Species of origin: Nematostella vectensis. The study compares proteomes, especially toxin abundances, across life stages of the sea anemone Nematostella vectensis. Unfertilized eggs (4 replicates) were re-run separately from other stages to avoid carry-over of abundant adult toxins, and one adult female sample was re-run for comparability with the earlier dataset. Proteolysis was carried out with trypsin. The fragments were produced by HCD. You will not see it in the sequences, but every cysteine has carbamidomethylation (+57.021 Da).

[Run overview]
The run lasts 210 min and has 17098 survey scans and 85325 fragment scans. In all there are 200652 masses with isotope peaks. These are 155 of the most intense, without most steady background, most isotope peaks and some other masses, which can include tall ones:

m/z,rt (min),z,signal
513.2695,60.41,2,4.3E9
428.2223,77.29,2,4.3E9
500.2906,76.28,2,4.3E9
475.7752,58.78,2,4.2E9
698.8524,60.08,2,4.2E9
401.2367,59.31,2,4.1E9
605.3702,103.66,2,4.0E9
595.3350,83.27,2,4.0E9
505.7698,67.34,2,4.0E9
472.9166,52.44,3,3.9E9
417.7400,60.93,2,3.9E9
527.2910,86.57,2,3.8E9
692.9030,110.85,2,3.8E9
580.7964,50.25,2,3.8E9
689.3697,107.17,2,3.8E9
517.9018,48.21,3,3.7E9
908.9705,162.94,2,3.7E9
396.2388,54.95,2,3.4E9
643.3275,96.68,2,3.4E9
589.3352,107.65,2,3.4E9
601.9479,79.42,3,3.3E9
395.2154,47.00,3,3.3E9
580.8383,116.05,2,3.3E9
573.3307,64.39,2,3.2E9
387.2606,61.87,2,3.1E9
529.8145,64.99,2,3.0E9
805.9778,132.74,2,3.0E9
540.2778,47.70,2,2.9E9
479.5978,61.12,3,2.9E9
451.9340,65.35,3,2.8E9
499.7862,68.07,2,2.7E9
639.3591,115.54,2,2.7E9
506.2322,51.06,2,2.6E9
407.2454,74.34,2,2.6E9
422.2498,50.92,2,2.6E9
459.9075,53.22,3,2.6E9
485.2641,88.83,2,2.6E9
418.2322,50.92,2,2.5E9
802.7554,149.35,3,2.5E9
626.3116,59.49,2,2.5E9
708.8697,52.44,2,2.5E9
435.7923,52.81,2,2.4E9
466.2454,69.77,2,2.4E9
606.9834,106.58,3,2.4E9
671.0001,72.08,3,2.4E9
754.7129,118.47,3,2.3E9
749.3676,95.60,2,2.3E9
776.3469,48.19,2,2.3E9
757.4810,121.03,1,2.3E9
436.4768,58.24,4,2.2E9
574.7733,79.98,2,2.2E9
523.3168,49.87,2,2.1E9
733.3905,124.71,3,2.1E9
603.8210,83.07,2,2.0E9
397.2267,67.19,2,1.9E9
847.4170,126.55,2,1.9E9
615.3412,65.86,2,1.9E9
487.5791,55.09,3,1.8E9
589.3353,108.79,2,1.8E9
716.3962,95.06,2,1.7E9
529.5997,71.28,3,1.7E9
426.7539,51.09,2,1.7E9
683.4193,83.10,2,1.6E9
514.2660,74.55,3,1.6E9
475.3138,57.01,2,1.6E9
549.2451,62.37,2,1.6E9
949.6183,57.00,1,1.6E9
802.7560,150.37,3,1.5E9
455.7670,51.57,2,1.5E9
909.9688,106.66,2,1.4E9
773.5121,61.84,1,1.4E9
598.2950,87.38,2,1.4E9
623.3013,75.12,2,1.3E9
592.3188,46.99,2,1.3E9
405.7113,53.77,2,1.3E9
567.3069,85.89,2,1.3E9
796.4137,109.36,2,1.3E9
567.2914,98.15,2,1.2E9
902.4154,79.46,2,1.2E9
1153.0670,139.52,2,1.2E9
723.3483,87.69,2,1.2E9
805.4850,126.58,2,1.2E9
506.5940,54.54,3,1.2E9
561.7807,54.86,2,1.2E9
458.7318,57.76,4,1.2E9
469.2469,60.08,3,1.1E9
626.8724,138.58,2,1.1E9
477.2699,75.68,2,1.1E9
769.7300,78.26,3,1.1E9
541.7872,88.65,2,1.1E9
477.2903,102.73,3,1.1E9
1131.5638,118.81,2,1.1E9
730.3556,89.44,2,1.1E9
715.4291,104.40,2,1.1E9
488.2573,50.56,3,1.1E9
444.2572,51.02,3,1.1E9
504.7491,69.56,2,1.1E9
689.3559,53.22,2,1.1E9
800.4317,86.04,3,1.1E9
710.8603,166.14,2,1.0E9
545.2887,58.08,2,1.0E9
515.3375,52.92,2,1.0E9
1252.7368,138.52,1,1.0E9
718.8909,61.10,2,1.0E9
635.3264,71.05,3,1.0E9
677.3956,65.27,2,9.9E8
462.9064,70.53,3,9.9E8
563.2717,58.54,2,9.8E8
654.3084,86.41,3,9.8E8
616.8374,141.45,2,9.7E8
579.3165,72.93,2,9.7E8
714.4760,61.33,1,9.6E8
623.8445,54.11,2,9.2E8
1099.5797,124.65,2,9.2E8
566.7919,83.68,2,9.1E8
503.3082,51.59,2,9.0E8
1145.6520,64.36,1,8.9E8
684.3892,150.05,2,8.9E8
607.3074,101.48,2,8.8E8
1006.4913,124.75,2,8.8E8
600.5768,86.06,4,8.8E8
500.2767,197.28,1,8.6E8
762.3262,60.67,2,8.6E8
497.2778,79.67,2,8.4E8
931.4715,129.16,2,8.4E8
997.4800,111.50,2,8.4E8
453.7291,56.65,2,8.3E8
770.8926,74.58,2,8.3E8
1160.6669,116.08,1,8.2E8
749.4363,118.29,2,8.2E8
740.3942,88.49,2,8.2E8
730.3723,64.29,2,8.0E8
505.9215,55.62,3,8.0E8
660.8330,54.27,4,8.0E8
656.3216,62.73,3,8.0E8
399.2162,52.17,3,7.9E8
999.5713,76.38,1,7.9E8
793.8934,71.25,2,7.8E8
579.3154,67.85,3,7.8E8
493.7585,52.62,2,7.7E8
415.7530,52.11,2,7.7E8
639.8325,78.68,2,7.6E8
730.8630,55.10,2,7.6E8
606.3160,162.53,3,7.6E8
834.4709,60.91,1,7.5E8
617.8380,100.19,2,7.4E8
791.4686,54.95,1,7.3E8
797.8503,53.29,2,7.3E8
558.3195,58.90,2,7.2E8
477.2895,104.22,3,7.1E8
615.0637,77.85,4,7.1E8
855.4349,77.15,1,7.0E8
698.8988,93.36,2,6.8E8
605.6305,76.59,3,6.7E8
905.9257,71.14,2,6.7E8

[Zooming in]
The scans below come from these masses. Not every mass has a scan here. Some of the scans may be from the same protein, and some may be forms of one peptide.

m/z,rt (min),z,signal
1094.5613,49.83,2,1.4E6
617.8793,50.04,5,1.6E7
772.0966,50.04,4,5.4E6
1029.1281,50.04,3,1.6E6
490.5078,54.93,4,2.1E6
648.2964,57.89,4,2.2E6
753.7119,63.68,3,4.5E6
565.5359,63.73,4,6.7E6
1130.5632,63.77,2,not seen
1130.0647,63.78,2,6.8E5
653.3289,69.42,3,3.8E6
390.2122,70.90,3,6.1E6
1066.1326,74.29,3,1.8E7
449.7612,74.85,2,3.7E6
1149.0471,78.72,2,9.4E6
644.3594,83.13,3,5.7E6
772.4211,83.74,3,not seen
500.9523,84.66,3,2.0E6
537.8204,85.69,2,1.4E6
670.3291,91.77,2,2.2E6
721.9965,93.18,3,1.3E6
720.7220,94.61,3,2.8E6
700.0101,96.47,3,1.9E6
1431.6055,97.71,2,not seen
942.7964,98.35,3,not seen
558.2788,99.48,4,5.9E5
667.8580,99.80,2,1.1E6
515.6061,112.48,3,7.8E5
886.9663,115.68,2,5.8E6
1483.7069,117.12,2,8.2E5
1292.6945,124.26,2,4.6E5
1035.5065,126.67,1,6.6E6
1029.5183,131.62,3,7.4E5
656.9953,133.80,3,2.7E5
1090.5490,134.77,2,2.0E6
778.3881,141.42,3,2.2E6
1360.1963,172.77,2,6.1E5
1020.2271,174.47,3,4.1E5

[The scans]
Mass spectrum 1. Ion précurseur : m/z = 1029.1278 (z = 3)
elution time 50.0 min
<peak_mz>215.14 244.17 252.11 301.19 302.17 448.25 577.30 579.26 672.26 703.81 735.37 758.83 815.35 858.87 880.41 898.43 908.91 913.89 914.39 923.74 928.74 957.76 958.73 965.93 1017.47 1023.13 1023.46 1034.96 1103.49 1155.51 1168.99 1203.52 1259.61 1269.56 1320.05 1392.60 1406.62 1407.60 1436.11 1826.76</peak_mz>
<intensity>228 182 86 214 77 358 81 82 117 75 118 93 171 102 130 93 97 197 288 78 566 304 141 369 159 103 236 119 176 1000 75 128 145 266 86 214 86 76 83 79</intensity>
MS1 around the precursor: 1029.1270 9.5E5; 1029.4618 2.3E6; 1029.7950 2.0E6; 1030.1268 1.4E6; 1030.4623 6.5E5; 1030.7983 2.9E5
Possible peptides:
1. TLSPGSHAEHGGKPYCHNPCYSAEFGPK [almost certain, 99%]
Protein: LIM zinc-binding domain-containing protein (NEMVEDRAFT_v1g247501, A7SUJ7)
Peak annotations: y2 at 244.17, y3 at 301.19, y4 at 448.25, y5 at 577.30, y7 at 735.37, y8 at 898.43, y10 at 1155.51, y11 at 1269.56, y12 at 1406.62, y12(2+) at 703.81, y15 at 1826.76, y15(2+) at 913.89, y18(2+) at 1034.96, y19(2+) at 1103.49, y21(2+) at 1203.52, y25(2+) at 1392.60, y25(3+) at 928.74, y26(2+) at 1436.11, b2 at 215.14, b3 at 302.17, b9 at 880.41, b10 at 1017.47, b13 at 1259.61, b17(2+) at 908.91, b18(2+) at 965.93, precursor-H2O(3+) at 1023.13, precursor-NH3(3+) at 1023.46, int. HN at 252.11, int. PYCHN at 672.26, y15(2+) isotope at 914.39

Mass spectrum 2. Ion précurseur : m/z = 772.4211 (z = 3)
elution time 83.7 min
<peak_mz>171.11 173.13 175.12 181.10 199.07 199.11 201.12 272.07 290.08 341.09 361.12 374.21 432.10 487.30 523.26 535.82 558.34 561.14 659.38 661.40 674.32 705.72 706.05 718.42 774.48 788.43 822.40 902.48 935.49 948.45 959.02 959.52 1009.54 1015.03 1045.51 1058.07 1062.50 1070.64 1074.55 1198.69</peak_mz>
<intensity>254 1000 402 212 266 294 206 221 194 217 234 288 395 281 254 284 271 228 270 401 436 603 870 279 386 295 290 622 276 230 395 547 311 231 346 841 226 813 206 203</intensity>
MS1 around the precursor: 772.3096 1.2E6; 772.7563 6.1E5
Possible peptides:
1. SLPTLGFTHYQPAQLTTVGKR [almost certain, 99%]
Protein: Adenylosuccinate lyase (NEMVEDRAFT_v1g182082, A7RUF4)
Peak annotations: y1 at 175.12, y6 at 661.40, y7 at 774.48, y9(2+) at 487.30, y10 at 1070.64, y10(2+) at 535.82, y11 at 1198.69, y16(2+) at 902.48, y17(2+) at 959.02, y18(2+) at 1009.54, y19(2+) at 1058.07, y19(3+) at 705.72, b2 at 201.12, a2 at 173.13, int. LG at 171.11, int. PT-H2O at 181.10, int. PT at 199.11, y19(3+) isotope at 706.05, y17(2+) isotope at 959.52

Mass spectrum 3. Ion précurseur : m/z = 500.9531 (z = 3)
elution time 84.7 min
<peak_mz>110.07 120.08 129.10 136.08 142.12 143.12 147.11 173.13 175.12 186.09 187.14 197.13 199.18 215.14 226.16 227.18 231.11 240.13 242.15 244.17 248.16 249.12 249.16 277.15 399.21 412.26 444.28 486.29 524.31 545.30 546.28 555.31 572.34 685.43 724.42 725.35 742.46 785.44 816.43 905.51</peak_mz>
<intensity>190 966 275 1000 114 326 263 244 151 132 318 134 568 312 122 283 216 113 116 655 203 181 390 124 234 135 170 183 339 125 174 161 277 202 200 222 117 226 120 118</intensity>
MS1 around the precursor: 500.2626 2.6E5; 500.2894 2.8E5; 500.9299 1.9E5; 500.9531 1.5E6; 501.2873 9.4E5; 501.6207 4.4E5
Possible peptides:
1. LIGQPSGYIQSLPK [almost certain, 99%]
Protein: Nucleosome assembly protein 1-like 1 (NEMVEDRAFT_v1g236778, A7RZK7)
Peak annotations: y1 at 147.11, y2 at 244.17, y4 at 444.28, y5 at 572.34, y6 at 685.43, y8 at 905.51, y10(2+) at 545.30, b2 at 227.18, b4 at 412.26, b8 at 816.43, y1-H2O at 129.10, y2-H2O at 226.16, y5-NH3 at 555.31, a2 at 199.18, Y immonium at 136.08

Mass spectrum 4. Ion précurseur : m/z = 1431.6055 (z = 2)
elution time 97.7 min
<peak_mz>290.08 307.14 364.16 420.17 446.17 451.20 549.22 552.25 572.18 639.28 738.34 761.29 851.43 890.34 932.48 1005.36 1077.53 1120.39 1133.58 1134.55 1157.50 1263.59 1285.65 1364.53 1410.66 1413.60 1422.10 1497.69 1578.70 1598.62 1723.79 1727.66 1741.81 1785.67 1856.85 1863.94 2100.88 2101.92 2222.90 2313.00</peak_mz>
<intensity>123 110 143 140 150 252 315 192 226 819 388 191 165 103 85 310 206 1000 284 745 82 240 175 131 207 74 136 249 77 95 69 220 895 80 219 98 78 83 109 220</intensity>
Possible peptides:
1. MKCEPDEDDPFSFEGPEIVSTSGCK isolated at M+1 [almost certain, 99%]
Protein: Nucleosome assembly protein 1-like 1 (NEMVEDRAFT_v1g236778, A7RZK7)
Peak annotations: y2 at 307.14, y3 at 364.16, y4 at 451.20, y5 at 552.25, y6 at 639.28, y7 at 738.34, y8 at 851.43, y10 at 1077.53, y11 at 1134.55, y12 at 1263.59, y13 at 1410.66, y14 at 1497.69, y16 at 1741.81, y17 at 1856.85, y19 at 2100.88, y21 at 2313.00, b3 at 420.17, b4 at 549.22, b6 at 761.29, b7 at 890.34, b8 at 1005.36, b9 at 1120.39, b11 at 1364.53, b13 at 1598.62, b14 at 1727.66, b19 at 2222.90, y16-H2O at 1723.79, precursor-H2O(2+) at 1422.10, int. CE at 290.08, int. PDEDD at 572.18

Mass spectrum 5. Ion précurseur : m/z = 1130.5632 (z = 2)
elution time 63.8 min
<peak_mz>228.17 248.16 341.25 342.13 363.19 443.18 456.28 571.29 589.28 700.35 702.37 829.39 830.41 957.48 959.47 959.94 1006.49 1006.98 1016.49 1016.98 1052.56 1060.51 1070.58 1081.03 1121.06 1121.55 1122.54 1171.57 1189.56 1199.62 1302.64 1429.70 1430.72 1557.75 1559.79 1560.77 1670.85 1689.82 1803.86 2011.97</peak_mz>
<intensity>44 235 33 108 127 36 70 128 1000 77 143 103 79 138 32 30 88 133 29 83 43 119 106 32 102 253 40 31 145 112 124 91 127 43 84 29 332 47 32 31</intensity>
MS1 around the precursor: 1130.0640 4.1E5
Possible peptides:
1. VKIDDEEKIETEQLPEDTK isolated at M+1 [almost certain, 99%]
Protein: Nucleosome assembly protein 1-like 1 (NEMVEDRAFT_v1g236778, A7RZK7)
Peak annotations: y2 at 248.16, y3 at 363.19, y5 at 589.28, y6 at 702.37, y7 at 830.41, y8 at 959.47, y9 at 1060.51, y10 at 1189.56, y11 at 1302.64, y12 at 1430.72, y13 at 1559.79, y15 at 1803.86, y16(2+) at 959.94, y17(2+) at 1016.49, b2 at 228.17, b3 at 341.25, b4 at 456.28, b6 at 700.35, b7 at 829.39, b8 at 957.48, b9 at 1070.58, b10 at 1199.62, b12 at 1429.70, b13 at 1557.75, b14 at 1670.85, b17 at 2011.97, b17(2+) at 1006.49, y10-H2O at 1171.57, b9-H2O at 1052.56, precursor-H2O(2+) at 1121.06, precursor-NH3(2+) at 1121.55, int. PED at 342.13, int. PEDT at 443.18, b17(2+) isotope at 1006.98

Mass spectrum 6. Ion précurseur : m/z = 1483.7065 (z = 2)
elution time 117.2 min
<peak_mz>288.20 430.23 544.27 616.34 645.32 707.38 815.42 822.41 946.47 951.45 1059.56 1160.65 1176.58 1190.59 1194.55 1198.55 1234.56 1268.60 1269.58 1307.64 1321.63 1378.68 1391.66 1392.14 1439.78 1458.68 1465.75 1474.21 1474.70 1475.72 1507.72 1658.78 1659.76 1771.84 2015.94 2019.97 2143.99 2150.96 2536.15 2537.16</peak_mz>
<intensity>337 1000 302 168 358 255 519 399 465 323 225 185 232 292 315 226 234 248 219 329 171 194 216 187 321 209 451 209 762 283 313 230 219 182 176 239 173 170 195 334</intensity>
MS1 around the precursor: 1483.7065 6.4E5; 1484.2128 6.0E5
Possible peptides: none found

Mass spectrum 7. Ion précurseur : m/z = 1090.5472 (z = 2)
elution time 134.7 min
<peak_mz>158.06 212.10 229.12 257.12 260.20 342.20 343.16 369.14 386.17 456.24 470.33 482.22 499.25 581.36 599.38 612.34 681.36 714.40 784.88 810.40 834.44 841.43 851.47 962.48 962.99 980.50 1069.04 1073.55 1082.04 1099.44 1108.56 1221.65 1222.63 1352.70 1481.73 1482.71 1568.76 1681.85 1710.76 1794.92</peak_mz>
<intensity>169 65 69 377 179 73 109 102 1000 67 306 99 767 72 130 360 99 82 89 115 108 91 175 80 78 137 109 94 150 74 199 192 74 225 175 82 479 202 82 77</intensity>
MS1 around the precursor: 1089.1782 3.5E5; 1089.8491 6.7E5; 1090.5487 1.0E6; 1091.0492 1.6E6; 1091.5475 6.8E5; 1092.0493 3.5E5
Possible peptides:
1. (carb)-NVELLSEMIQEHDEPILK [highly likely, 90%]
Protein: Nucleosome assembly protein 1-like 1 (NEMVEDRAFT_v1g236778, A7RZK7)
Peak annotations: y2 at 260.20, y4 at 470.33, y5 at 599.38, y6 at 714.40, y7 at 851.47, y8 at 980.50, y9 at 1108.56, y10 at 1221.65, y11 at 1352.70, y12 at 1481.73, y13 at 1568.76, y13(2+) at 784.88, y14 at 1681.85, y14(2+) at 841.43, y15 at 1794.92, y16(2+) at 962.48, b1 at 158.06, b2 at 257.12, b3 at 386.17, b4 at 499.25, b5 at 612.34, b14 at 1710.76, y5-H2O at 581.36, y7-NH3 at 834.44, b3-NH3 at 369.14, b4-NH3 at 482.22, b6-H2O at 681.36, b7-H2O at 810.40, precursor-NH3(2+) at 1082.04, int. VE at 229.12, int. VEL at 342.20

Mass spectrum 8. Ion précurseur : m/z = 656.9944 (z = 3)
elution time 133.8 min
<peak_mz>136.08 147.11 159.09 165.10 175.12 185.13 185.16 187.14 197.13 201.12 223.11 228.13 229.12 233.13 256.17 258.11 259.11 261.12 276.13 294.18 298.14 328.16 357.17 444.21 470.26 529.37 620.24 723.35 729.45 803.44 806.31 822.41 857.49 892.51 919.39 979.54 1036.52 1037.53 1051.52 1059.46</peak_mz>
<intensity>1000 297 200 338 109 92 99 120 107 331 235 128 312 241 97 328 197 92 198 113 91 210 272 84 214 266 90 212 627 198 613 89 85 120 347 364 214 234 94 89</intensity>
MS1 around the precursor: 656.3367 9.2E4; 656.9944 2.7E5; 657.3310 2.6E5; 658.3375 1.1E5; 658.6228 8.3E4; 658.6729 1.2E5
Possible peptides:
1. DGHYFGELASYAEGLVLK [highly likely, 90%]
Protein: Transient receptor potential cation channel subfamily M member-like 2 (TRPM2, A7T1N0)
Peak annotations: y1 at 147.11, y5 at 529.37, y7 at 729.45, y8 at 892.51, y9 at 979.54, b5 at 620.24, b7 at 806.31, b8 at 919.39, b10-H2O at 1059.46, int. LA at 185.13, int. AEG at 258.11, Y immonium at 136.08

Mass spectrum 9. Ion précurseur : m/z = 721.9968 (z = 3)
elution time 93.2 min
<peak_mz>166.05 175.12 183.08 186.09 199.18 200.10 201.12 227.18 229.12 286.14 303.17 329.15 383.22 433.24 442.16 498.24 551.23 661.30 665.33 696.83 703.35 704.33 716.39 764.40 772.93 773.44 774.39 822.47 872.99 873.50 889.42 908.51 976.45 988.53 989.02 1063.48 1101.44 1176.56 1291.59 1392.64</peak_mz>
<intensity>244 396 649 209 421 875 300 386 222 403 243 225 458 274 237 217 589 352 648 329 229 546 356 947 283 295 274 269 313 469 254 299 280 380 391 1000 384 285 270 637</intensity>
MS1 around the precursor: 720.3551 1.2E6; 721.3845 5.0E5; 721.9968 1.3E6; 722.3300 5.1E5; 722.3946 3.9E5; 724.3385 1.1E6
Possible peptides:
1. AQEDNTITDISSDLYDHAR [almost certain, 99%]
Protein: Transient receptor potential cation channel subfamily M member-like 2 (TRPM2, A7T1N0)
Peak annotations: y1 at 175.12, y3 at 383.22, y4 at 498.24, y5 at 661.30, y6 at 774.39, y7 at 889.42, y8 at 976.45, y9 at 1063.48, y10 at 1176.56, y11 at 1291.59, y12 at 1392.64, y12(2+) at 696.83, b2 at 200.10, b3 at 329.15, b2-NH3 at 183.08, int. IS at 201.12, int. DI at 229.12

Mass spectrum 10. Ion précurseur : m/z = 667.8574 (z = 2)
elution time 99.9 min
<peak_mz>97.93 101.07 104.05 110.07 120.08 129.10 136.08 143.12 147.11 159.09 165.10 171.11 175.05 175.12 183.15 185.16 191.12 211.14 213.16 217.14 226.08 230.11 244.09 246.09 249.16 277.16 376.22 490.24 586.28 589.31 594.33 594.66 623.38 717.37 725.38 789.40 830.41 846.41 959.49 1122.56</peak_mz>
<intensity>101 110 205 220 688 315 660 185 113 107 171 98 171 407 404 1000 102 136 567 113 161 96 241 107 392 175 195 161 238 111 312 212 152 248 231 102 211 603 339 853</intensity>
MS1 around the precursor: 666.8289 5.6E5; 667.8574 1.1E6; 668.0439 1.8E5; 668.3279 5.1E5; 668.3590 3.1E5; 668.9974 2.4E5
Possible peptides:
1. VIYIEQVWER [almost certain, 99%]
Protein: Nucleoporin Nup43 (NEMVEDRAFT_v1g235867, A7SRW2)
Peak annotations: y1 at 175.12, y3 at 490.24, y4 at 589.31, y5 at 717.37, y6 at 846.41, y7 at 959.49, y8 at 1122.56, b2 at 213.16, b3 at 376.22, a2 at 185.16, int. IY-CO at 249.16, int. IY at 277.16, Q immonium at 101.07, Y immonium at 136.08, W immonium at 159.09

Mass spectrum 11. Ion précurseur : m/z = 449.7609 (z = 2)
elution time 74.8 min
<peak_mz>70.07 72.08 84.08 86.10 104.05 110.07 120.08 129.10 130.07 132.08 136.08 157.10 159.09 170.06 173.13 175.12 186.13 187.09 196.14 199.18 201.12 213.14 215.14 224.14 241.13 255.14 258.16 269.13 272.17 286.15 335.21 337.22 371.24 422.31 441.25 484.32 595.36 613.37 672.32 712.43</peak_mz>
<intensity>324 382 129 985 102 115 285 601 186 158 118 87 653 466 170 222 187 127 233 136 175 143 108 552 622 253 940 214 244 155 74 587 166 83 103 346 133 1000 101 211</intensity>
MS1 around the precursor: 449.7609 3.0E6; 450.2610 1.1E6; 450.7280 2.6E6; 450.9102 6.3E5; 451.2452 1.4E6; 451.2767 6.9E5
Possible peptides:
1. WVEIVPR [almost certain, 99%]
Protein: Allantoate amidinohydrolase (NEMVEDRAFT_v1g235970, A7SUH3)
Peak annotations: y1 at 175.12, y2 at 272.17, y3 at 371.24, y4 at 484.32, y5 at 613.37, y6 at 712.43, b2 at 286.15, y2-NH3 at 255.14, y5-H2O at 595.36, a2 at 258.16, precursor-NH3(2+) at 441.25, P immonium at 70.07, V immonium at 72.08, L/I immonium at 86.10, W immonium at 159.09

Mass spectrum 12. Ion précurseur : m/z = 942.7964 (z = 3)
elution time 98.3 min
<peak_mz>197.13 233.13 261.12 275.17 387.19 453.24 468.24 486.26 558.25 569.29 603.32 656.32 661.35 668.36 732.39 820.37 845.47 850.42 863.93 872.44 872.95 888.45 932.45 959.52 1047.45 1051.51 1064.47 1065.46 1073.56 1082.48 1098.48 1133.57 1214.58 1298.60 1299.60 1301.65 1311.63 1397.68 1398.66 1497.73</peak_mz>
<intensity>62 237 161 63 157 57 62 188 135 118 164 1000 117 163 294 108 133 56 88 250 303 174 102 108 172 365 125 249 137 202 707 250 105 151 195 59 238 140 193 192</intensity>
Possible peptides:
1. QETGNGHLSASPPFTDLNNLASAEVGAK isolated at M+1 [highly likely, 90%]
Protein: Allantoate amidinohydrolase (NEMVEDRAFT_v1g235970, A7SUH3)
Peak annotations: y3 at 275.17, y7 at 661.35, y8 at 732.39, y9 at 845.47, y10 at 959.52, y11 at 1073.56, y13 at 1301.65, y17(2+) at 872.44, b11 at 1082.48, b16(2+) at 820.37, y5-NH3 at 486.26, y17-NH3(2+) at 863.93, b11-H2O at 1064.47, b11-NH3 at 1065.46, int. SAEV at 387.19, int. PPFTD at 558.25, y17(2+) isotope at 872.95

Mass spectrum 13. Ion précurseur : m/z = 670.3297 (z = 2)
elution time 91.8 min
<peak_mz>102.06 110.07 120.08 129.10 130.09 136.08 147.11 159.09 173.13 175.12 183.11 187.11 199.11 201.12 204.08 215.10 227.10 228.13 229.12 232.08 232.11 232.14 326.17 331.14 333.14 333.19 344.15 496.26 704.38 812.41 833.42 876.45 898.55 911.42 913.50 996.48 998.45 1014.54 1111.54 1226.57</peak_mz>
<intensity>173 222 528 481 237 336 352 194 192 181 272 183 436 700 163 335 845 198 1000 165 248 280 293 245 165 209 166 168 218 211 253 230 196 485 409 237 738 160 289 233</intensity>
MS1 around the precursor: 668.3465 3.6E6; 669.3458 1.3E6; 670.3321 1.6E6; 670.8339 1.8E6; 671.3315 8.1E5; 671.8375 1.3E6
Possible peptides:
1. IDLSGTEQYWK [almost certain, 99%]
Protein: Protein phosphatase methylesterase 1 (NEMVEDRAFT_v1g185277, A7S3L3)
Peak annotations: y1 at 147.11, y2 at 333.19, y3 at 496.26, y7 at 911.42, y8 at 998.45, y9 at 1111.54, y10 at 1226.57, b2 at 229.12, y1-H2O at 129.10, y1-NH3 at 130.09, a2 at 201.12, E immonium at 102.06, Y immonium at 136.08, W immonium at 159.09

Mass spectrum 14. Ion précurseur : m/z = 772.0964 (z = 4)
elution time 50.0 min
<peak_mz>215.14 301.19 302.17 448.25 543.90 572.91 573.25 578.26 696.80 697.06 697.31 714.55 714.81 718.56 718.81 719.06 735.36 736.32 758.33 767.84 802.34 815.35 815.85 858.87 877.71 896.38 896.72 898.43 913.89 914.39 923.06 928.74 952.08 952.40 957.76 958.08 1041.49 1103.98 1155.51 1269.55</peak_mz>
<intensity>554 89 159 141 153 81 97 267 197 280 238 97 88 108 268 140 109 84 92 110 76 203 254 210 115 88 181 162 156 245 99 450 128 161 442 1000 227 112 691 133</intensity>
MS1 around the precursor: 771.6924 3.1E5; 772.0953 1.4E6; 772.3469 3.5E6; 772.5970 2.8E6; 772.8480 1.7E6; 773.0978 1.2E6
Same neutral mass as scan 1, at another charge and at about the same time. The peaks in common include scan 1's y3, y4, y7, y8, y10, y11, y15(2+) and y25(3+).
Possible peptides:
1. TLSPGSHAEHGGKPYCHNPCYSAEFGPK [highly likely, 90%]
Protein: LIM zinc-binding domain-containing protein (NEMVEDRAFT_v1g247501, A7SUJ7)
Peak annotations: y3 at 301.19, y4 at 448.25, y7 at 735.36, y8 at 898.43, y10 at 1155.51, y10(2+) at 578.26, y11 at 1269.55, y15(2+) at 913.89, y24(3+) at 896.38, y25(3+) at 928.74, y25(4+) at 696.80, y26(3+) at 957.76, y26(4+) at 718.56, b2 at 215.14, b3 at 302.17, precursor-NH3(4+) at 767.84, y25(4+) isotope at 697.06, y25(4+) 2nd isotope at 697.31, y26(4+) isotope at 718.81, y26(4+) 2nd isotope at 719.06, y24(3+) isotope at 896.72, y15(2+) isotope at 914.39, y26(3+) isotope at 958.08

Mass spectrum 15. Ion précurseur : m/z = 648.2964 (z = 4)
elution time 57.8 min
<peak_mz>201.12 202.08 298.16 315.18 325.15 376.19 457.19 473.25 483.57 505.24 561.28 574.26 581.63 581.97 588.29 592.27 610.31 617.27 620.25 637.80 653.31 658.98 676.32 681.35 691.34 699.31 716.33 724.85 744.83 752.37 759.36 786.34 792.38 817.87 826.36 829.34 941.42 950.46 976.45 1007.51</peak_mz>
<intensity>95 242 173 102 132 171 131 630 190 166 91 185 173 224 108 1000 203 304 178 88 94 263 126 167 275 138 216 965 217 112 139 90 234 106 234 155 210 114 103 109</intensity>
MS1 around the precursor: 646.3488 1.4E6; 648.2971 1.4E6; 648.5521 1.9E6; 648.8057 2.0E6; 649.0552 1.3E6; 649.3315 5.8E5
Possible peptides:
1. SNLKPGYTESCHNYFTVSENSR [highly likely, 90%]
Protein: Allantoate amidinohydrolase (NEMVEDRAFT_v1g235970, A7SUH3)
Peak annotations: y3 at 376.19, y4 at 505.24, y5 at 592.27, y6 at 691.34, y7 at 792.38, b2 at 202.08, b13(2+) at 744.83, b14(2+) at 826.36, y5-H2O at 574.26, b16-H2O(2+) at 941.42

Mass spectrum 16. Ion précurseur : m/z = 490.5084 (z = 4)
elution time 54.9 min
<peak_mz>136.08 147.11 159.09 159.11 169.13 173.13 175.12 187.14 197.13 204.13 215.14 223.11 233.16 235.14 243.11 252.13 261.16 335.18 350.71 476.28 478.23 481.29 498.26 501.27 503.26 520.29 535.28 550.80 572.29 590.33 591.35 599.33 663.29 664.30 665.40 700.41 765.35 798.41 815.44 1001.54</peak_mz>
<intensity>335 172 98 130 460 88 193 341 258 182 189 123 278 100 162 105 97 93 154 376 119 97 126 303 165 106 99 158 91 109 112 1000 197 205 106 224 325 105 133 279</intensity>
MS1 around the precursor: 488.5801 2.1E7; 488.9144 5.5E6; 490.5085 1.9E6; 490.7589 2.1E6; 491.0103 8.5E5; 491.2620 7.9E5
Possible peptides:
1. FINQCVPVSVDKRPDGK [almost certain, 99%]
Protein: thioredoxin-disulfide reductase (NADPH) (NEMVEDRAFT_v1g88954, A7RPR5)
Peak annotations: y1 at 147.11, y2 at 204.13, y6 at 700.41, y6(2+) at 350.71, y7 at 815.44, y9 at 1001.54, y9(2+) at 501.27, y10(2+) at 550.80, y11(2+) at 599.33, b2 at 261.16, b4 at 503.26, b5 at 663.29, y7-NH3 at 798.41, y11-H2O(2+) at 590.33, a2 at 233.16, int. VP-CO at 169.13, int. VP at 197.13, int. NQ at 243.11, int. PVSVD at 498.26

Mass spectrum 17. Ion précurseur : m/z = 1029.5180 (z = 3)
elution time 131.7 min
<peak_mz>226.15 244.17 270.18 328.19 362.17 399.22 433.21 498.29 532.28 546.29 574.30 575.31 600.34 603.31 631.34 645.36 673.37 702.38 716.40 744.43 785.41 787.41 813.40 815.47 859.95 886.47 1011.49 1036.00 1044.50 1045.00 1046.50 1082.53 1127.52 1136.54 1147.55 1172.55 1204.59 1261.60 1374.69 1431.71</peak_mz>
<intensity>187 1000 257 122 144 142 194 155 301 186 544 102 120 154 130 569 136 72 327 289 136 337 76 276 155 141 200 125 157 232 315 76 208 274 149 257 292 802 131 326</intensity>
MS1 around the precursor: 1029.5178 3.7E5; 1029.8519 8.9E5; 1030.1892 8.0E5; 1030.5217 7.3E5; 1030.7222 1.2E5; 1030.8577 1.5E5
Possible peptides:
1. VAVLDFVAPSPQGSTWGIGGTCVNVGCIPK [almost certain, 99%]
Protein: thioredoxin-disulfide reductase (NADPH) (NEMVEDRAFT_v1g88954, A7RPR5)
Peak annotations: y2 at 244.17, y5 at 574.30, y6 at 673.37, y7 at 787.41, y8 at 886.47, y9 at 1046.50, y10 at 1147.55, y11 at 1204.59, y12 at 1261.60, y13 at 1374.69, y14 at 1431.71, y20(2+) at 1044.50, y22(2+) at 1136.54, b3 at 270.18, b5 at 498.29, b6 at 645.36, b7 at 744.43, b8 at 815.47, y2-H2O at 226.15, y20-NH3(2+) at 1036.00, int. VLD at 328.19, int. DFV at 362.17, int. AVLD at 399.22, int. DFVA at 433.21, y20(2+) isotope at 1045.00

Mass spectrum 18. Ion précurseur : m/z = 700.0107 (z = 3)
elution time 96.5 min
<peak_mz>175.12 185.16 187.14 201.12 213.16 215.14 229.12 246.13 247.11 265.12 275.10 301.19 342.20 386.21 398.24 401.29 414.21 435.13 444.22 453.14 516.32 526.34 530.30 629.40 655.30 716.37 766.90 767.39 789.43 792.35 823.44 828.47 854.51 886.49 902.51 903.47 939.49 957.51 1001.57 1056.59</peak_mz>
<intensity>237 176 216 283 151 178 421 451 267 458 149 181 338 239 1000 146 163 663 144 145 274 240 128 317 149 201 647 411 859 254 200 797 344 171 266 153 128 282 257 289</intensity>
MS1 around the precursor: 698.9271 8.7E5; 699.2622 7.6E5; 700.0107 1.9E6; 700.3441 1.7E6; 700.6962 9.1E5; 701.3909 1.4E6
Possible peptides:
1. EYCITSDDLFSLQKPPGK [almost certain, 99%]
Protein: thioredoxin-disulfide reductase (NADPH) (NEMVEDRAFT_v1g88954, A7RPR5)
Peak annotations: y3 at 301.19, y4 at 398.24, y5 at 526.34, y8 at 854.51, y9 at 1001.57, y13(2+) at 716.37, y14(2+) at 766.90, y15(2+) at 823.44, y16(2+) at 903.47, b3 at 453.14, b2-H2O at 275.10, b3-H2O at 435.13, a2 at 265.12

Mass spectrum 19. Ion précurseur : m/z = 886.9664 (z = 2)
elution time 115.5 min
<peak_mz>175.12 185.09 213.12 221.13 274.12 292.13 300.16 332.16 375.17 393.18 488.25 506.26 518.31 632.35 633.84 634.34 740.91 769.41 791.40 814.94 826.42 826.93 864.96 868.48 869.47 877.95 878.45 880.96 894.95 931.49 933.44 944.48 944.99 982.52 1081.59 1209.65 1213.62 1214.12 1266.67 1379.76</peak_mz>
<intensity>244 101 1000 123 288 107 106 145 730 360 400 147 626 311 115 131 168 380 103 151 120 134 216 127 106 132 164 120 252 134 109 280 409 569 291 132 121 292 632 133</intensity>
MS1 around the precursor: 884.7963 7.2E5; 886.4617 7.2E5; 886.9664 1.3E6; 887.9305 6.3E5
Possible peptides: unassigned

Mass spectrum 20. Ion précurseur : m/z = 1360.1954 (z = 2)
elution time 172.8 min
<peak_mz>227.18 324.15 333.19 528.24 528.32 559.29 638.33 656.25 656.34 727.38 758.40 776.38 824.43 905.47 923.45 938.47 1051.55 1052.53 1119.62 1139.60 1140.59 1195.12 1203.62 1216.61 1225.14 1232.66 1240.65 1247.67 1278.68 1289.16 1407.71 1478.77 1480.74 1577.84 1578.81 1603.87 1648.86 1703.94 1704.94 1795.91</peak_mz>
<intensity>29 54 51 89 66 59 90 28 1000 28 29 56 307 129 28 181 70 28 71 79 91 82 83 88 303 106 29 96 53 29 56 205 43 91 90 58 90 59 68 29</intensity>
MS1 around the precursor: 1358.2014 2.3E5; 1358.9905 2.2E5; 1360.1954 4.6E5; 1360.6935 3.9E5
Possible peptides:
1. ILFATDDFFAVAENLLNPAPPEWK isolated at M+1 [almost certain, 99%]
Protein: Allantoate amidinohydrolase (NEMVEDRAFT_v1g235970, A7SUH3)
Peak annotations: y2 at 333.19, y4 at 559.29, y5 at 656.34, y6 at 727.38, y7 at 824.43, y8 at 938.47, y9 at 1051.55, y11 at 1278.68, y12 at 1407.71, y13 at 1478.77, y14 at 1577.84, y15 at 1648.86, y16 at 1795.91, b2 at 227.18, b7 at 776.38, b8 at 923.45, y5-H2O at 638.33, b5-H2O at 528.32, int. PPE at 324.15

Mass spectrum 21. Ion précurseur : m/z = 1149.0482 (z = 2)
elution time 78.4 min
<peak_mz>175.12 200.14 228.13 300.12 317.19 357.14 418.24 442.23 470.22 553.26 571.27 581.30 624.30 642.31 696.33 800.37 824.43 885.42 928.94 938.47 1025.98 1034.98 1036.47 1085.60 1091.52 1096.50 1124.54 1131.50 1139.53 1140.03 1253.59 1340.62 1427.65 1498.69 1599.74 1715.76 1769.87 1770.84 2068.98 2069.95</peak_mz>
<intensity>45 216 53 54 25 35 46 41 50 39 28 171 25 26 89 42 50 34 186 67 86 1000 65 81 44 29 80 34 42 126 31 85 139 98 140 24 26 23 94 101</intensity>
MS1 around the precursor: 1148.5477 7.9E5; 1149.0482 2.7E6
Possible peptides: no peptide assigned

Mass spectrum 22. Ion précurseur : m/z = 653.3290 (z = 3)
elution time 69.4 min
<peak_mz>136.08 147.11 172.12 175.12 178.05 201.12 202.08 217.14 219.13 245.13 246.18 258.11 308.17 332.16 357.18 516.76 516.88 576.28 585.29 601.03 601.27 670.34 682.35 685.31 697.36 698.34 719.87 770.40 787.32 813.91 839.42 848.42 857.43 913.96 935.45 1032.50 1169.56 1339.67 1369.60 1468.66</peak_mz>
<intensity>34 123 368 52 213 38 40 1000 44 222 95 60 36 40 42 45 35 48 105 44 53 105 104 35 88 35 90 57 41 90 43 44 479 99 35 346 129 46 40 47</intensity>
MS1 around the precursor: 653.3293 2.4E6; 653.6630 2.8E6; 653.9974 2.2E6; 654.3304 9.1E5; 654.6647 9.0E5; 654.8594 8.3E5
Possible peptides:
1. MLSSTVGIHPTCAEEVVK [almost certain, 99%]
Protein: thioredoxin-disulfide reductase (NADPH) (NEMVEDRAFT_v1g88954, A7RPR5)
Peak annotations: y1 at 147.11, y2 at 246.18, y8 at 935.45, y9 at 1032.50, y9(2+) at 516.76, y10 at 1169.56, y10(2+) at 585.29, y12 at 1339.67, y12(2+) at 670.34, y13(2+) at 719.87, y14(2+) at 770.40, y15(2+) at 813.91, y16(2+) at 857.43, y17(2+) at 913.96, b2 at 245.13, b3 at 332.16, y10-H2O(2+) at 576.28, y16-H2O(2+) at 848.42, a2 at 217.14, int. LS at 201.12, int. GIH at 308.17

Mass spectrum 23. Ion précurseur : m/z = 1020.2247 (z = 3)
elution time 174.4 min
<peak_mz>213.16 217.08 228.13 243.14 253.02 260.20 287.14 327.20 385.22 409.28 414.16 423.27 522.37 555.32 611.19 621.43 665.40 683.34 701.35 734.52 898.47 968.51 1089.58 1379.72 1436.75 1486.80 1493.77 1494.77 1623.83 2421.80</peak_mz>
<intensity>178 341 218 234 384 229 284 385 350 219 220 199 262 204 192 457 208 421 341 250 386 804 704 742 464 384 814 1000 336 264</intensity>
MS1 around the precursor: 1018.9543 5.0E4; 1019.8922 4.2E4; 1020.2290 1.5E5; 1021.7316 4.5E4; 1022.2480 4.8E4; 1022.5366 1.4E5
Possible peptides:
1. SEAGSIGVPVVLLVLEGGPNTVATMYELIK isolated at M+2 [highly likely, 90%]
Protein: Transient receptor potential cation channel subfamily M member-like 2 (TRPM2, A7T1N0)
Peak annotations: y2 at 260.20, y5 at 665.40, y8 at 968.51, y12 at 1379.72, y13 at 1436.75, y14 at 1493.77, b2 at 217.08, b8 at 701.35, b5-H2O at 414.16, b8-H2O at 683.34, int. PVVL at 409.28, int. PVVLL at 522.37, int. PVVLLV at 621.43, y14 isotope at 1494.77

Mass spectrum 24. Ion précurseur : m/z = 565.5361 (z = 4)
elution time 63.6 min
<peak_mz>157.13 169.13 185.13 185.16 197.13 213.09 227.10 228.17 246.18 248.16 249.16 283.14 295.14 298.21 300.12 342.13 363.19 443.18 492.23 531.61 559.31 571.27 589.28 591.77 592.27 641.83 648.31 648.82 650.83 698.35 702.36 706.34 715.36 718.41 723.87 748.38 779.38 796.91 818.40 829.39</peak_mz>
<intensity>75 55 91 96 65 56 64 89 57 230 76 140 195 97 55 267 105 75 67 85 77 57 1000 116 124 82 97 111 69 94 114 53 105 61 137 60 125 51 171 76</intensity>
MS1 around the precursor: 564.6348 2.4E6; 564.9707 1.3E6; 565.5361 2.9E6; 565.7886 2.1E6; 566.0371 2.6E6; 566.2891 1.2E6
Possible peptides:
1. VKIDDEEKIETEQLPEDTK [almost certain, 99%]
Protein: Nucleosome assembly protein 1-like 1 (NEMVEDRAFT_v1g236778, A7RZK7)
Peak annotations: y2 at 248.16, y3 at 363.19, y4 at 492.23, y5 at 589.28, y5(2+) at 295.14, y6 at 702.36, b2 at 228.17, b7 at 829.39, b11(2+) at 650.83, b12(2+) at 715.36, b13(2+) at 779.38, y5-H2O at 571.27, b11-H2O(2+) at 641.83, int. PE at 227.10, int. PED at 342.13, int. PEDT at 443.18

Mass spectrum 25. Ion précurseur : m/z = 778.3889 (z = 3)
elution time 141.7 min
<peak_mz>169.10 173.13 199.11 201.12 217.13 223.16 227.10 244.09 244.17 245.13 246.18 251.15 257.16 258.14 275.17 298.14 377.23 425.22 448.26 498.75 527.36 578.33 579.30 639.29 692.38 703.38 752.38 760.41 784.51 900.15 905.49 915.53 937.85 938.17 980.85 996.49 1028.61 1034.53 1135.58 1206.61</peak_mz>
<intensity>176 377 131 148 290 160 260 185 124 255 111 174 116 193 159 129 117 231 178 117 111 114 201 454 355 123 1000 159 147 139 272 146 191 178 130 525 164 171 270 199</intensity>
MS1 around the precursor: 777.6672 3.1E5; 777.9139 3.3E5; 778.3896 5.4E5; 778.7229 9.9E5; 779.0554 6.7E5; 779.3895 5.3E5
Possible peptides:
1. HIMQELPFMATENVIMAMVK [almost certain, 99%]
Protein: Adenylosuccinate lyase (NEMVEDRAFT_v1g182082, A7RUF4)
Peak annotations: y2 at 246.18, y4 at 448.26, y5 at 579.30, y6 at 692.38, y8 at 905.49, y9 at 1034.53, y10 at 1135.58, y11 at 1206.61, b2 at 251.15, b5 at 639.29, b6 at 752.38, b7(2+) at 425.22, b8 at 996.49, b8(2+) at 498.75, a2 at 223.16, int. PF-CO at 217.13, int. EN at 244.09, int. PF at 245.13

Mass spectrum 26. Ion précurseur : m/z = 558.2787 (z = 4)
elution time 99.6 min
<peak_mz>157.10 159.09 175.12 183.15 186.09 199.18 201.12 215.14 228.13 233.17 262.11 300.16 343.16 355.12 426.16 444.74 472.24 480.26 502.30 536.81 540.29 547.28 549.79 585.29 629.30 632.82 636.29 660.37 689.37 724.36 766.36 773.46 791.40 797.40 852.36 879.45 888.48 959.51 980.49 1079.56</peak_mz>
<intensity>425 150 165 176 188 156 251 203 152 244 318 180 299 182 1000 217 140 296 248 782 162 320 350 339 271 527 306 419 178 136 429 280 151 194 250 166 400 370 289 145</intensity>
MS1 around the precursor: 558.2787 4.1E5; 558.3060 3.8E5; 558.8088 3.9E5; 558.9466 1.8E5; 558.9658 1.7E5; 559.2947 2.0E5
Possible peptides:
1. HGCAPITDIGQVTLHYFGSR isolated at M+1 [almost certain, 99%]
Protein: Glutathione transferase (NEMVEDRAFT_v1g198281, A7RK47)
Peak annotations: y1 at 175.12, y5 at 629.30, y6 at 766.36, y7 at 879.45, y8 at 980.49, y9 at 1079.56, y9(2+) at 540.29, y11(2+) at 632.82, y12(2+) at 689.37, y14(2+) at 797.40, b3 at 355.12, b4 at 426.16, b5(2+) at 262.11, b6 at 636.29, b8 at 852.36, int. GQ at 186.09, int. VT at 201.12, int. IT at 215.14, int. QV at 228.13

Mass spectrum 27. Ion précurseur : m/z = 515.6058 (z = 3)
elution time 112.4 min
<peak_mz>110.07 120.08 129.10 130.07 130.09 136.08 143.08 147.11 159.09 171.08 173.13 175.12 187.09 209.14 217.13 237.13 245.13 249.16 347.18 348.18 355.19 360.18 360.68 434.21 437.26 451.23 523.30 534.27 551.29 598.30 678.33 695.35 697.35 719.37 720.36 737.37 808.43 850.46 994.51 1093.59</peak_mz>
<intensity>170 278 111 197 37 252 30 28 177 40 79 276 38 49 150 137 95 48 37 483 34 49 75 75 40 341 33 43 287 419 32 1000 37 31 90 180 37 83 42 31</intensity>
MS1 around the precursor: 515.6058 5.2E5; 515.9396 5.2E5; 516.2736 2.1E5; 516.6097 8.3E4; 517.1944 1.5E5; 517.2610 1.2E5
Possible peptides:
1. NTVHVWLPFFER [almost certain, 99%]
Protein: Glutathione transferase (NEMVEDRAFT_v1g198281, A7RK47)
Peak annotations: y1 at 175.12, y3 at 451.23, y4 at 598.30, y5 at 695.35, y5(2+) at 348.18, y6 at 808.43, y7 at 994.51, y8 at 1093.59, b5 at 551.29, b6 at 737.37, b7 at 850.46, y5-NH3 at 678.33, b5-NH3 at 534.27, b6-H2O at 719.37, b6-H2O(2+) at 360.18, b6-NH3(2+) at 360.68, a5 at 523.30, int. VH-CO at 209.14, int. PF-CO at 217.13, int. VH at 237.13, int. PF at 245.13, H immonium at 110.07, F immonium at 120.08, W immonium at 159.09

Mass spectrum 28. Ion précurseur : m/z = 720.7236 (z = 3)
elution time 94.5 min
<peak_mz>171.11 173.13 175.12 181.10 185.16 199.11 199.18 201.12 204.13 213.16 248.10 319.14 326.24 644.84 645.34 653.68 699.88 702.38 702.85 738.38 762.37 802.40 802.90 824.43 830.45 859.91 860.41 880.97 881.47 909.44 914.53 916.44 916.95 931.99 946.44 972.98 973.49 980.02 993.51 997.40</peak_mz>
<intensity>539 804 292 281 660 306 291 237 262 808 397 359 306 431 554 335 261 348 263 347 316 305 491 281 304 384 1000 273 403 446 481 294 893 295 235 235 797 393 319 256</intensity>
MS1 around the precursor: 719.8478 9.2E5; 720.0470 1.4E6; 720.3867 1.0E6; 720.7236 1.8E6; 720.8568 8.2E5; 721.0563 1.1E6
Possible peptides:
1. SLPTLGFTHYQPAQLTTVGK isolated at M+1 [highly likely, 90%]
Protein: Adenylosuccinate lyase (NEMVEDRAFT_v1g182082, A7RUF4)
Peak annotations: y2 at 204.13, y9 at 914.53, y15(2+) at 824.43, y16(2+) at 880.97, y18(2+) at 980.02, y18(3+) at 653.68, b2 at 201.12, a2 at 173.13, y16(2+) isotope at 881.47

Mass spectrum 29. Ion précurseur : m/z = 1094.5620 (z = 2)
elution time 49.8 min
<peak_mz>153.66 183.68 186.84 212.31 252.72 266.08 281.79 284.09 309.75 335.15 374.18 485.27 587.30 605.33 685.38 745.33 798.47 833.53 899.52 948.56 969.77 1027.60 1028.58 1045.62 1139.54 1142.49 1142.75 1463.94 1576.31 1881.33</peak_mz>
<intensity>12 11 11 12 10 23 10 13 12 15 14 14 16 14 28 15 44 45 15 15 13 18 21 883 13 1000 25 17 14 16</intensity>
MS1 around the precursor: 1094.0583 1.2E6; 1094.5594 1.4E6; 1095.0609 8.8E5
Possible peptides: not identified

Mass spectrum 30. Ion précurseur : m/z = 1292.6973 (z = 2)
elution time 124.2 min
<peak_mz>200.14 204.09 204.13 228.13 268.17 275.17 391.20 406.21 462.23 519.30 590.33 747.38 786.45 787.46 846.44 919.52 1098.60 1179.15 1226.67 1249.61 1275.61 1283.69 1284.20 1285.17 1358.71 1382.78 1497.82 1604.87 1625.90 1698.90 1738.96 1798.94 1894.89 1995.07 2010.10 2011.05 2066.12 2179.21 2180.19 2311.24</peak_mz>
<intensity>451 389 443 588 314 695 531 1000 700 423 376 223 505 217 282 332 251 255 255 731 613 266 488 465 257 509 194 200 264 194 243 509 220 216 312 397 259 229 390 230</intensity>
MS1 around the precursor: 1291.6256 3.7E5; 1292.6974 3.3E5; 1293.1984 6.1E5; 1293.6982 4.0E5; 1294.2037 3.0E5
Possible peptides:
1. NIYALGDVLQDRPELTPVAIMAGK [almost certain, 99%]
Protein: thioredoxin-disulfide reductase (NADPH) (NEMVEDRAFT_v1g88954, A7RPR5)
Peak annotations: y2 at 204.13, y3 at 275.17, y4 at 406.21, y5 at 519.30, y6 at 590.33, y8 at 786.45, y12 at 1226.67, y13 at 1382.78, y14 at 1497.82, y16 at 1738.96, y17(2+) at 919.52, y19 at 2010.10, y22(2+) at 1179.15, b2 at 228.13, b3 at 391.20, b4 at 462.23, b7 at 747.38, b8 at 846.44, b12 at 1358.71, b16 at 1798.94, b18 at 1995.07, b19 at 2066.12, b20 at 2179.21, a2 at 200.14, precursor-H2O(2+) at 1283.69, precursor-NH3(2+) at 1284.20, int. PVA at 268.17

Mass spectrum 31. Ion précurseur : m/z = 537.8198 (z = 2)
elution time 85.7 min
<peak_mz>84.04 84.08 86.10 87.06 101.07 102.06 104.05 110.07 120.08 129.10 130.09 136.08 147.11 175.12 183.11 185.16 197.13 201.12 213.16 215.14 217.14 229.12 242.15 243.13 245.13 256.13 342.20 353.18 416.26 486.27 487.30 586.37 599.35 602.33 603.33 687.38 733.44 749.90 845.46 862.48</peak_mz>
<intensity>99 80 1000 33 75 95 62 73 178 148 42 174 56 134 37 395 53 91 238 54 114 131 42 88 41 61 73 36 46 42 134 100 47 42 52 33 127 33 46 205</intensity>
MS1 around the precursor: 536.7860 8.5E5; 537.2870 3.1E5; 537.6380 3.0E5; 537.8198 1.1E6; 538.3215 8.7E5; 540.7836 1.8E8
Possible peptides:
1. VLEFVAIQR [almost certain, 99%]
Protein: Transient receptor potential cation channel subfamily M member-like 2 (TRPM2, A7T1N0)
Peak annotations: y1 at 175.12, y3 at 416.26, y4 at 487.30, y5 at 586.37, y6 at 733.44, y7 at 862.48, b2 at 213.16, b3 at 342.20, y7-NH3 at 845.46, a2 at 185.16, int. LE-CO at 215.14, int. IQ at 242.15, int. LE at 243.13, E-H2O immonium at 84.04, L/I immonium at 86.10, Q immonium at 101.07, E immonium at 102.06, F immonium at 120.08

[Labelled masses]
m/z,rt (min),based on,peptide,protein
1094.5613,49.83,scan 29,no label,-
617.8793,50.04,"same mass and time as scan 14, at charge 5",TLSPGSHAEHGGKPYCHNPCYSAEFGPK,LIM zinc-binding domain-containing protein (A7SUJ7)
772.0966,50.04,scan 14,TLSPGSHAEHGGKPYCHNPCYSAEFGPK,LIM zinc-binding domain-containing protein (A7SUJ7)
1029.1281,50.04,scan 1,TLSPGSHAEHGGKPYCHNPCYSAEFGPK,LIM zinc-binding domain-containing protein (A7SUJ7)
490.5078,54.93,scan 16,FINQCVPVSVDKRPDGK,thioredoxin-disulfide reductase (NADPH) (A7RPR5)
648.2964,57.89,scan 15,SNLKPGYTESCHNYFTVSENSR,Allantoate amidinohydrolase (A7SUH3)
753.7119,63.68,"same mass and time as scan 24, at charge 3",VKIDDEEKIETEQLPEDTK,Nucleosome assembly protein 1-like 1 (A7RZK7)
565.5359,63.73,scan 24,VKIDDEEKIETEQLPEDTK,Nucleosome assembly protein 1-like 1 (A7RZK7)
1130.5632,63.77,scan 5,VKIDDEEKIETEQLPEDTK isolated at M+1,Nucleosome assembly protein 1-like 1 (A7RZK7)
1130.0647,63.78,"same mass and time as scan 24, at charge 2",VKIDDEEKIETEQLPEDTK,Nucleosome assembly protein 1-like 1 (A7RZK7)
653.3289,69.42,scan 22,MLSSTVGIHPTCAEEVVK,thioredoxin-disulfide reductase (NADPH) (A7RPR5)
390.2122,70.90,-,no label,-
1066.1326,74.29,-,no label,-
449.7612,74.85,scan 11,WVEIVPR,Allantoate amidinohydrolase (A7SUH3)
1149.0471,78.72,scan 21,no label,-
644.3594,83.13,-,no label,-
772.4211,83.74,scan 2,SLPTLGFTHYQPAQLTTVGKR,Adenylosuccinate lyase (A7RUF4)
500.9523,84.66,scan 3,LIGQPSGYIQSLPK,Nucleosome assembly protein 1-like 1 (A7RZK7)
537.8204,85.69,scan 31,VLEFVAIQR,TRPM2
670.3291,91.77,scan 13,IDLSGTEQYWK,Protein phosphatase methylesterase 1 (A7S3L3)
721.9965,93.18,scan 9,AQEDNTITDISSDLYDHAR,TRPM2
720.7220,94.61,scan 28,SLPTLGFTHYQPAQLTTVGK isolated at M+1,Adenylosuccinate lyase (A7RUF4)
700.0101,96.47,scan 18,EYCITSDDLFSLQKPPGK,thioredoxin-disulfide reductase (NADPH) (A7RPR5)
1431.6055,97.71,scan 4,MKCEPDEDDPFSFEGPEIVSTSGCK isolated at M+1,Nucleosome assembly protein 1-like 1 (A7RZK7)
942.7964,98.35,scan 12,QETGNGHLSASPPFTDLNNLASAEVGAK isolated at M+1,Allantoate amidinohydrolase (A7SUH3)
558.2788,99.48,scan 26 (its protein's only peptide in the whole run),HGCAPITDIGQVTLHYFGSR isolated at M+1,Glutathione transferase (A7RK47) (rests on one peptide)
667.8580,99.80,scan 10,VIYIEQVWER,Nucleoporin Nup43 (A7SRW2)
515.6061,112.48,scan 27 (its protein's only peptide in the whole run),NTVHVWLPFFER,Glutathione transferase (A7RK47) (rests on one peptide)
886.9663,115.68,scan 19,no label,-
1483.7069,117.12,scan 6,no label,-
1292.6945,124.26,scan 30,NIYALGDVLQDRPELTPVAIMAGK,thioredoxin-disulfide reductase (NADPH) (A7RPR5)
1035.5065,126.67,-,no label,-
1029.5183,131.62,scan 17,VAVLDFVAPSPQGSTWGIGGTCVNVGCIPK,thioredoxin-disulfide reductase (NADPH) (A7RPR5)
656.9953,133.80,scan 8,DGHYFGELASYAEGLVLK,TRPM2
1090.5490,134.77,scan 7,(carb)-NVELLSEMIQEHDEPILK,Nucleosome assembly protein 1-like 1 (A7RZK7)
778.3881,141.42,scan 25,HIMQELPFMATENVIMAMVK,Adenylosuccinate lyase (A7RUF4)
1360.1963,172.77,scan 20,ILFATDDFFAVAENLLNPAPPEWK isolated at M+1,Allantoate amidinohydrolase (A7SUH3)
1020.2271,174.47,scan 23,SEAGSIGVPVVLLVLEGGPNTVATMYELIK isolated at M+2,TRPM2

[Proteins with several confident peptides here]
- Scans 2, 25 and 28: 3 peptides of Adenylosuccinate lyase (NEMVEDRAFT_v1g182082, A7RUF4). These scans cover residues 150-170 and 371-390 of its 483 residues.
- Scans 3, 4, 5, 7 and 24: 4 peptides of Nucleosome assembly protein 1-like 1 (NEMVEDRAFT_v1g236778, A7RZK7). These scans cover residues 48-61, 155-173, 185-202 and 253-277 of its 412 residues.
- Scans 8, 9, 23 and 31: 4 peptides of Transient receptor potential cation channel subfamily M member-like 2 (TRPM2, A7T1N0). These scans cover residues 287-316, 541-558, 624-642 and 1409-1417 of its 1551 residues.
- Scans 11, 12, 15 and 20: 4 peptides of Allantoate amidinohydrolase (NEMVEDRAFT_v1g235970, A7SUH3). These scans cover residues 8-59 and 154-182 of its 403 residues.
- Scans 16, 17, 18, 22 and 30: 5 peptides of thioredoxin-disulfide reductase (NADPH) (NEMVEDRAFT_v1g88954, A7RPR5). These scans cover residues 26-55, 164-181, 236-252, 313-336 and 421-438 of its 454 residues.
- Scans 26 and 27: 2 peptides of Glutathione transferase (NEMVEDRAFT_v1g198281, A7RK47). These scans cover residues 43-62 and 178-189 of its 297 residues.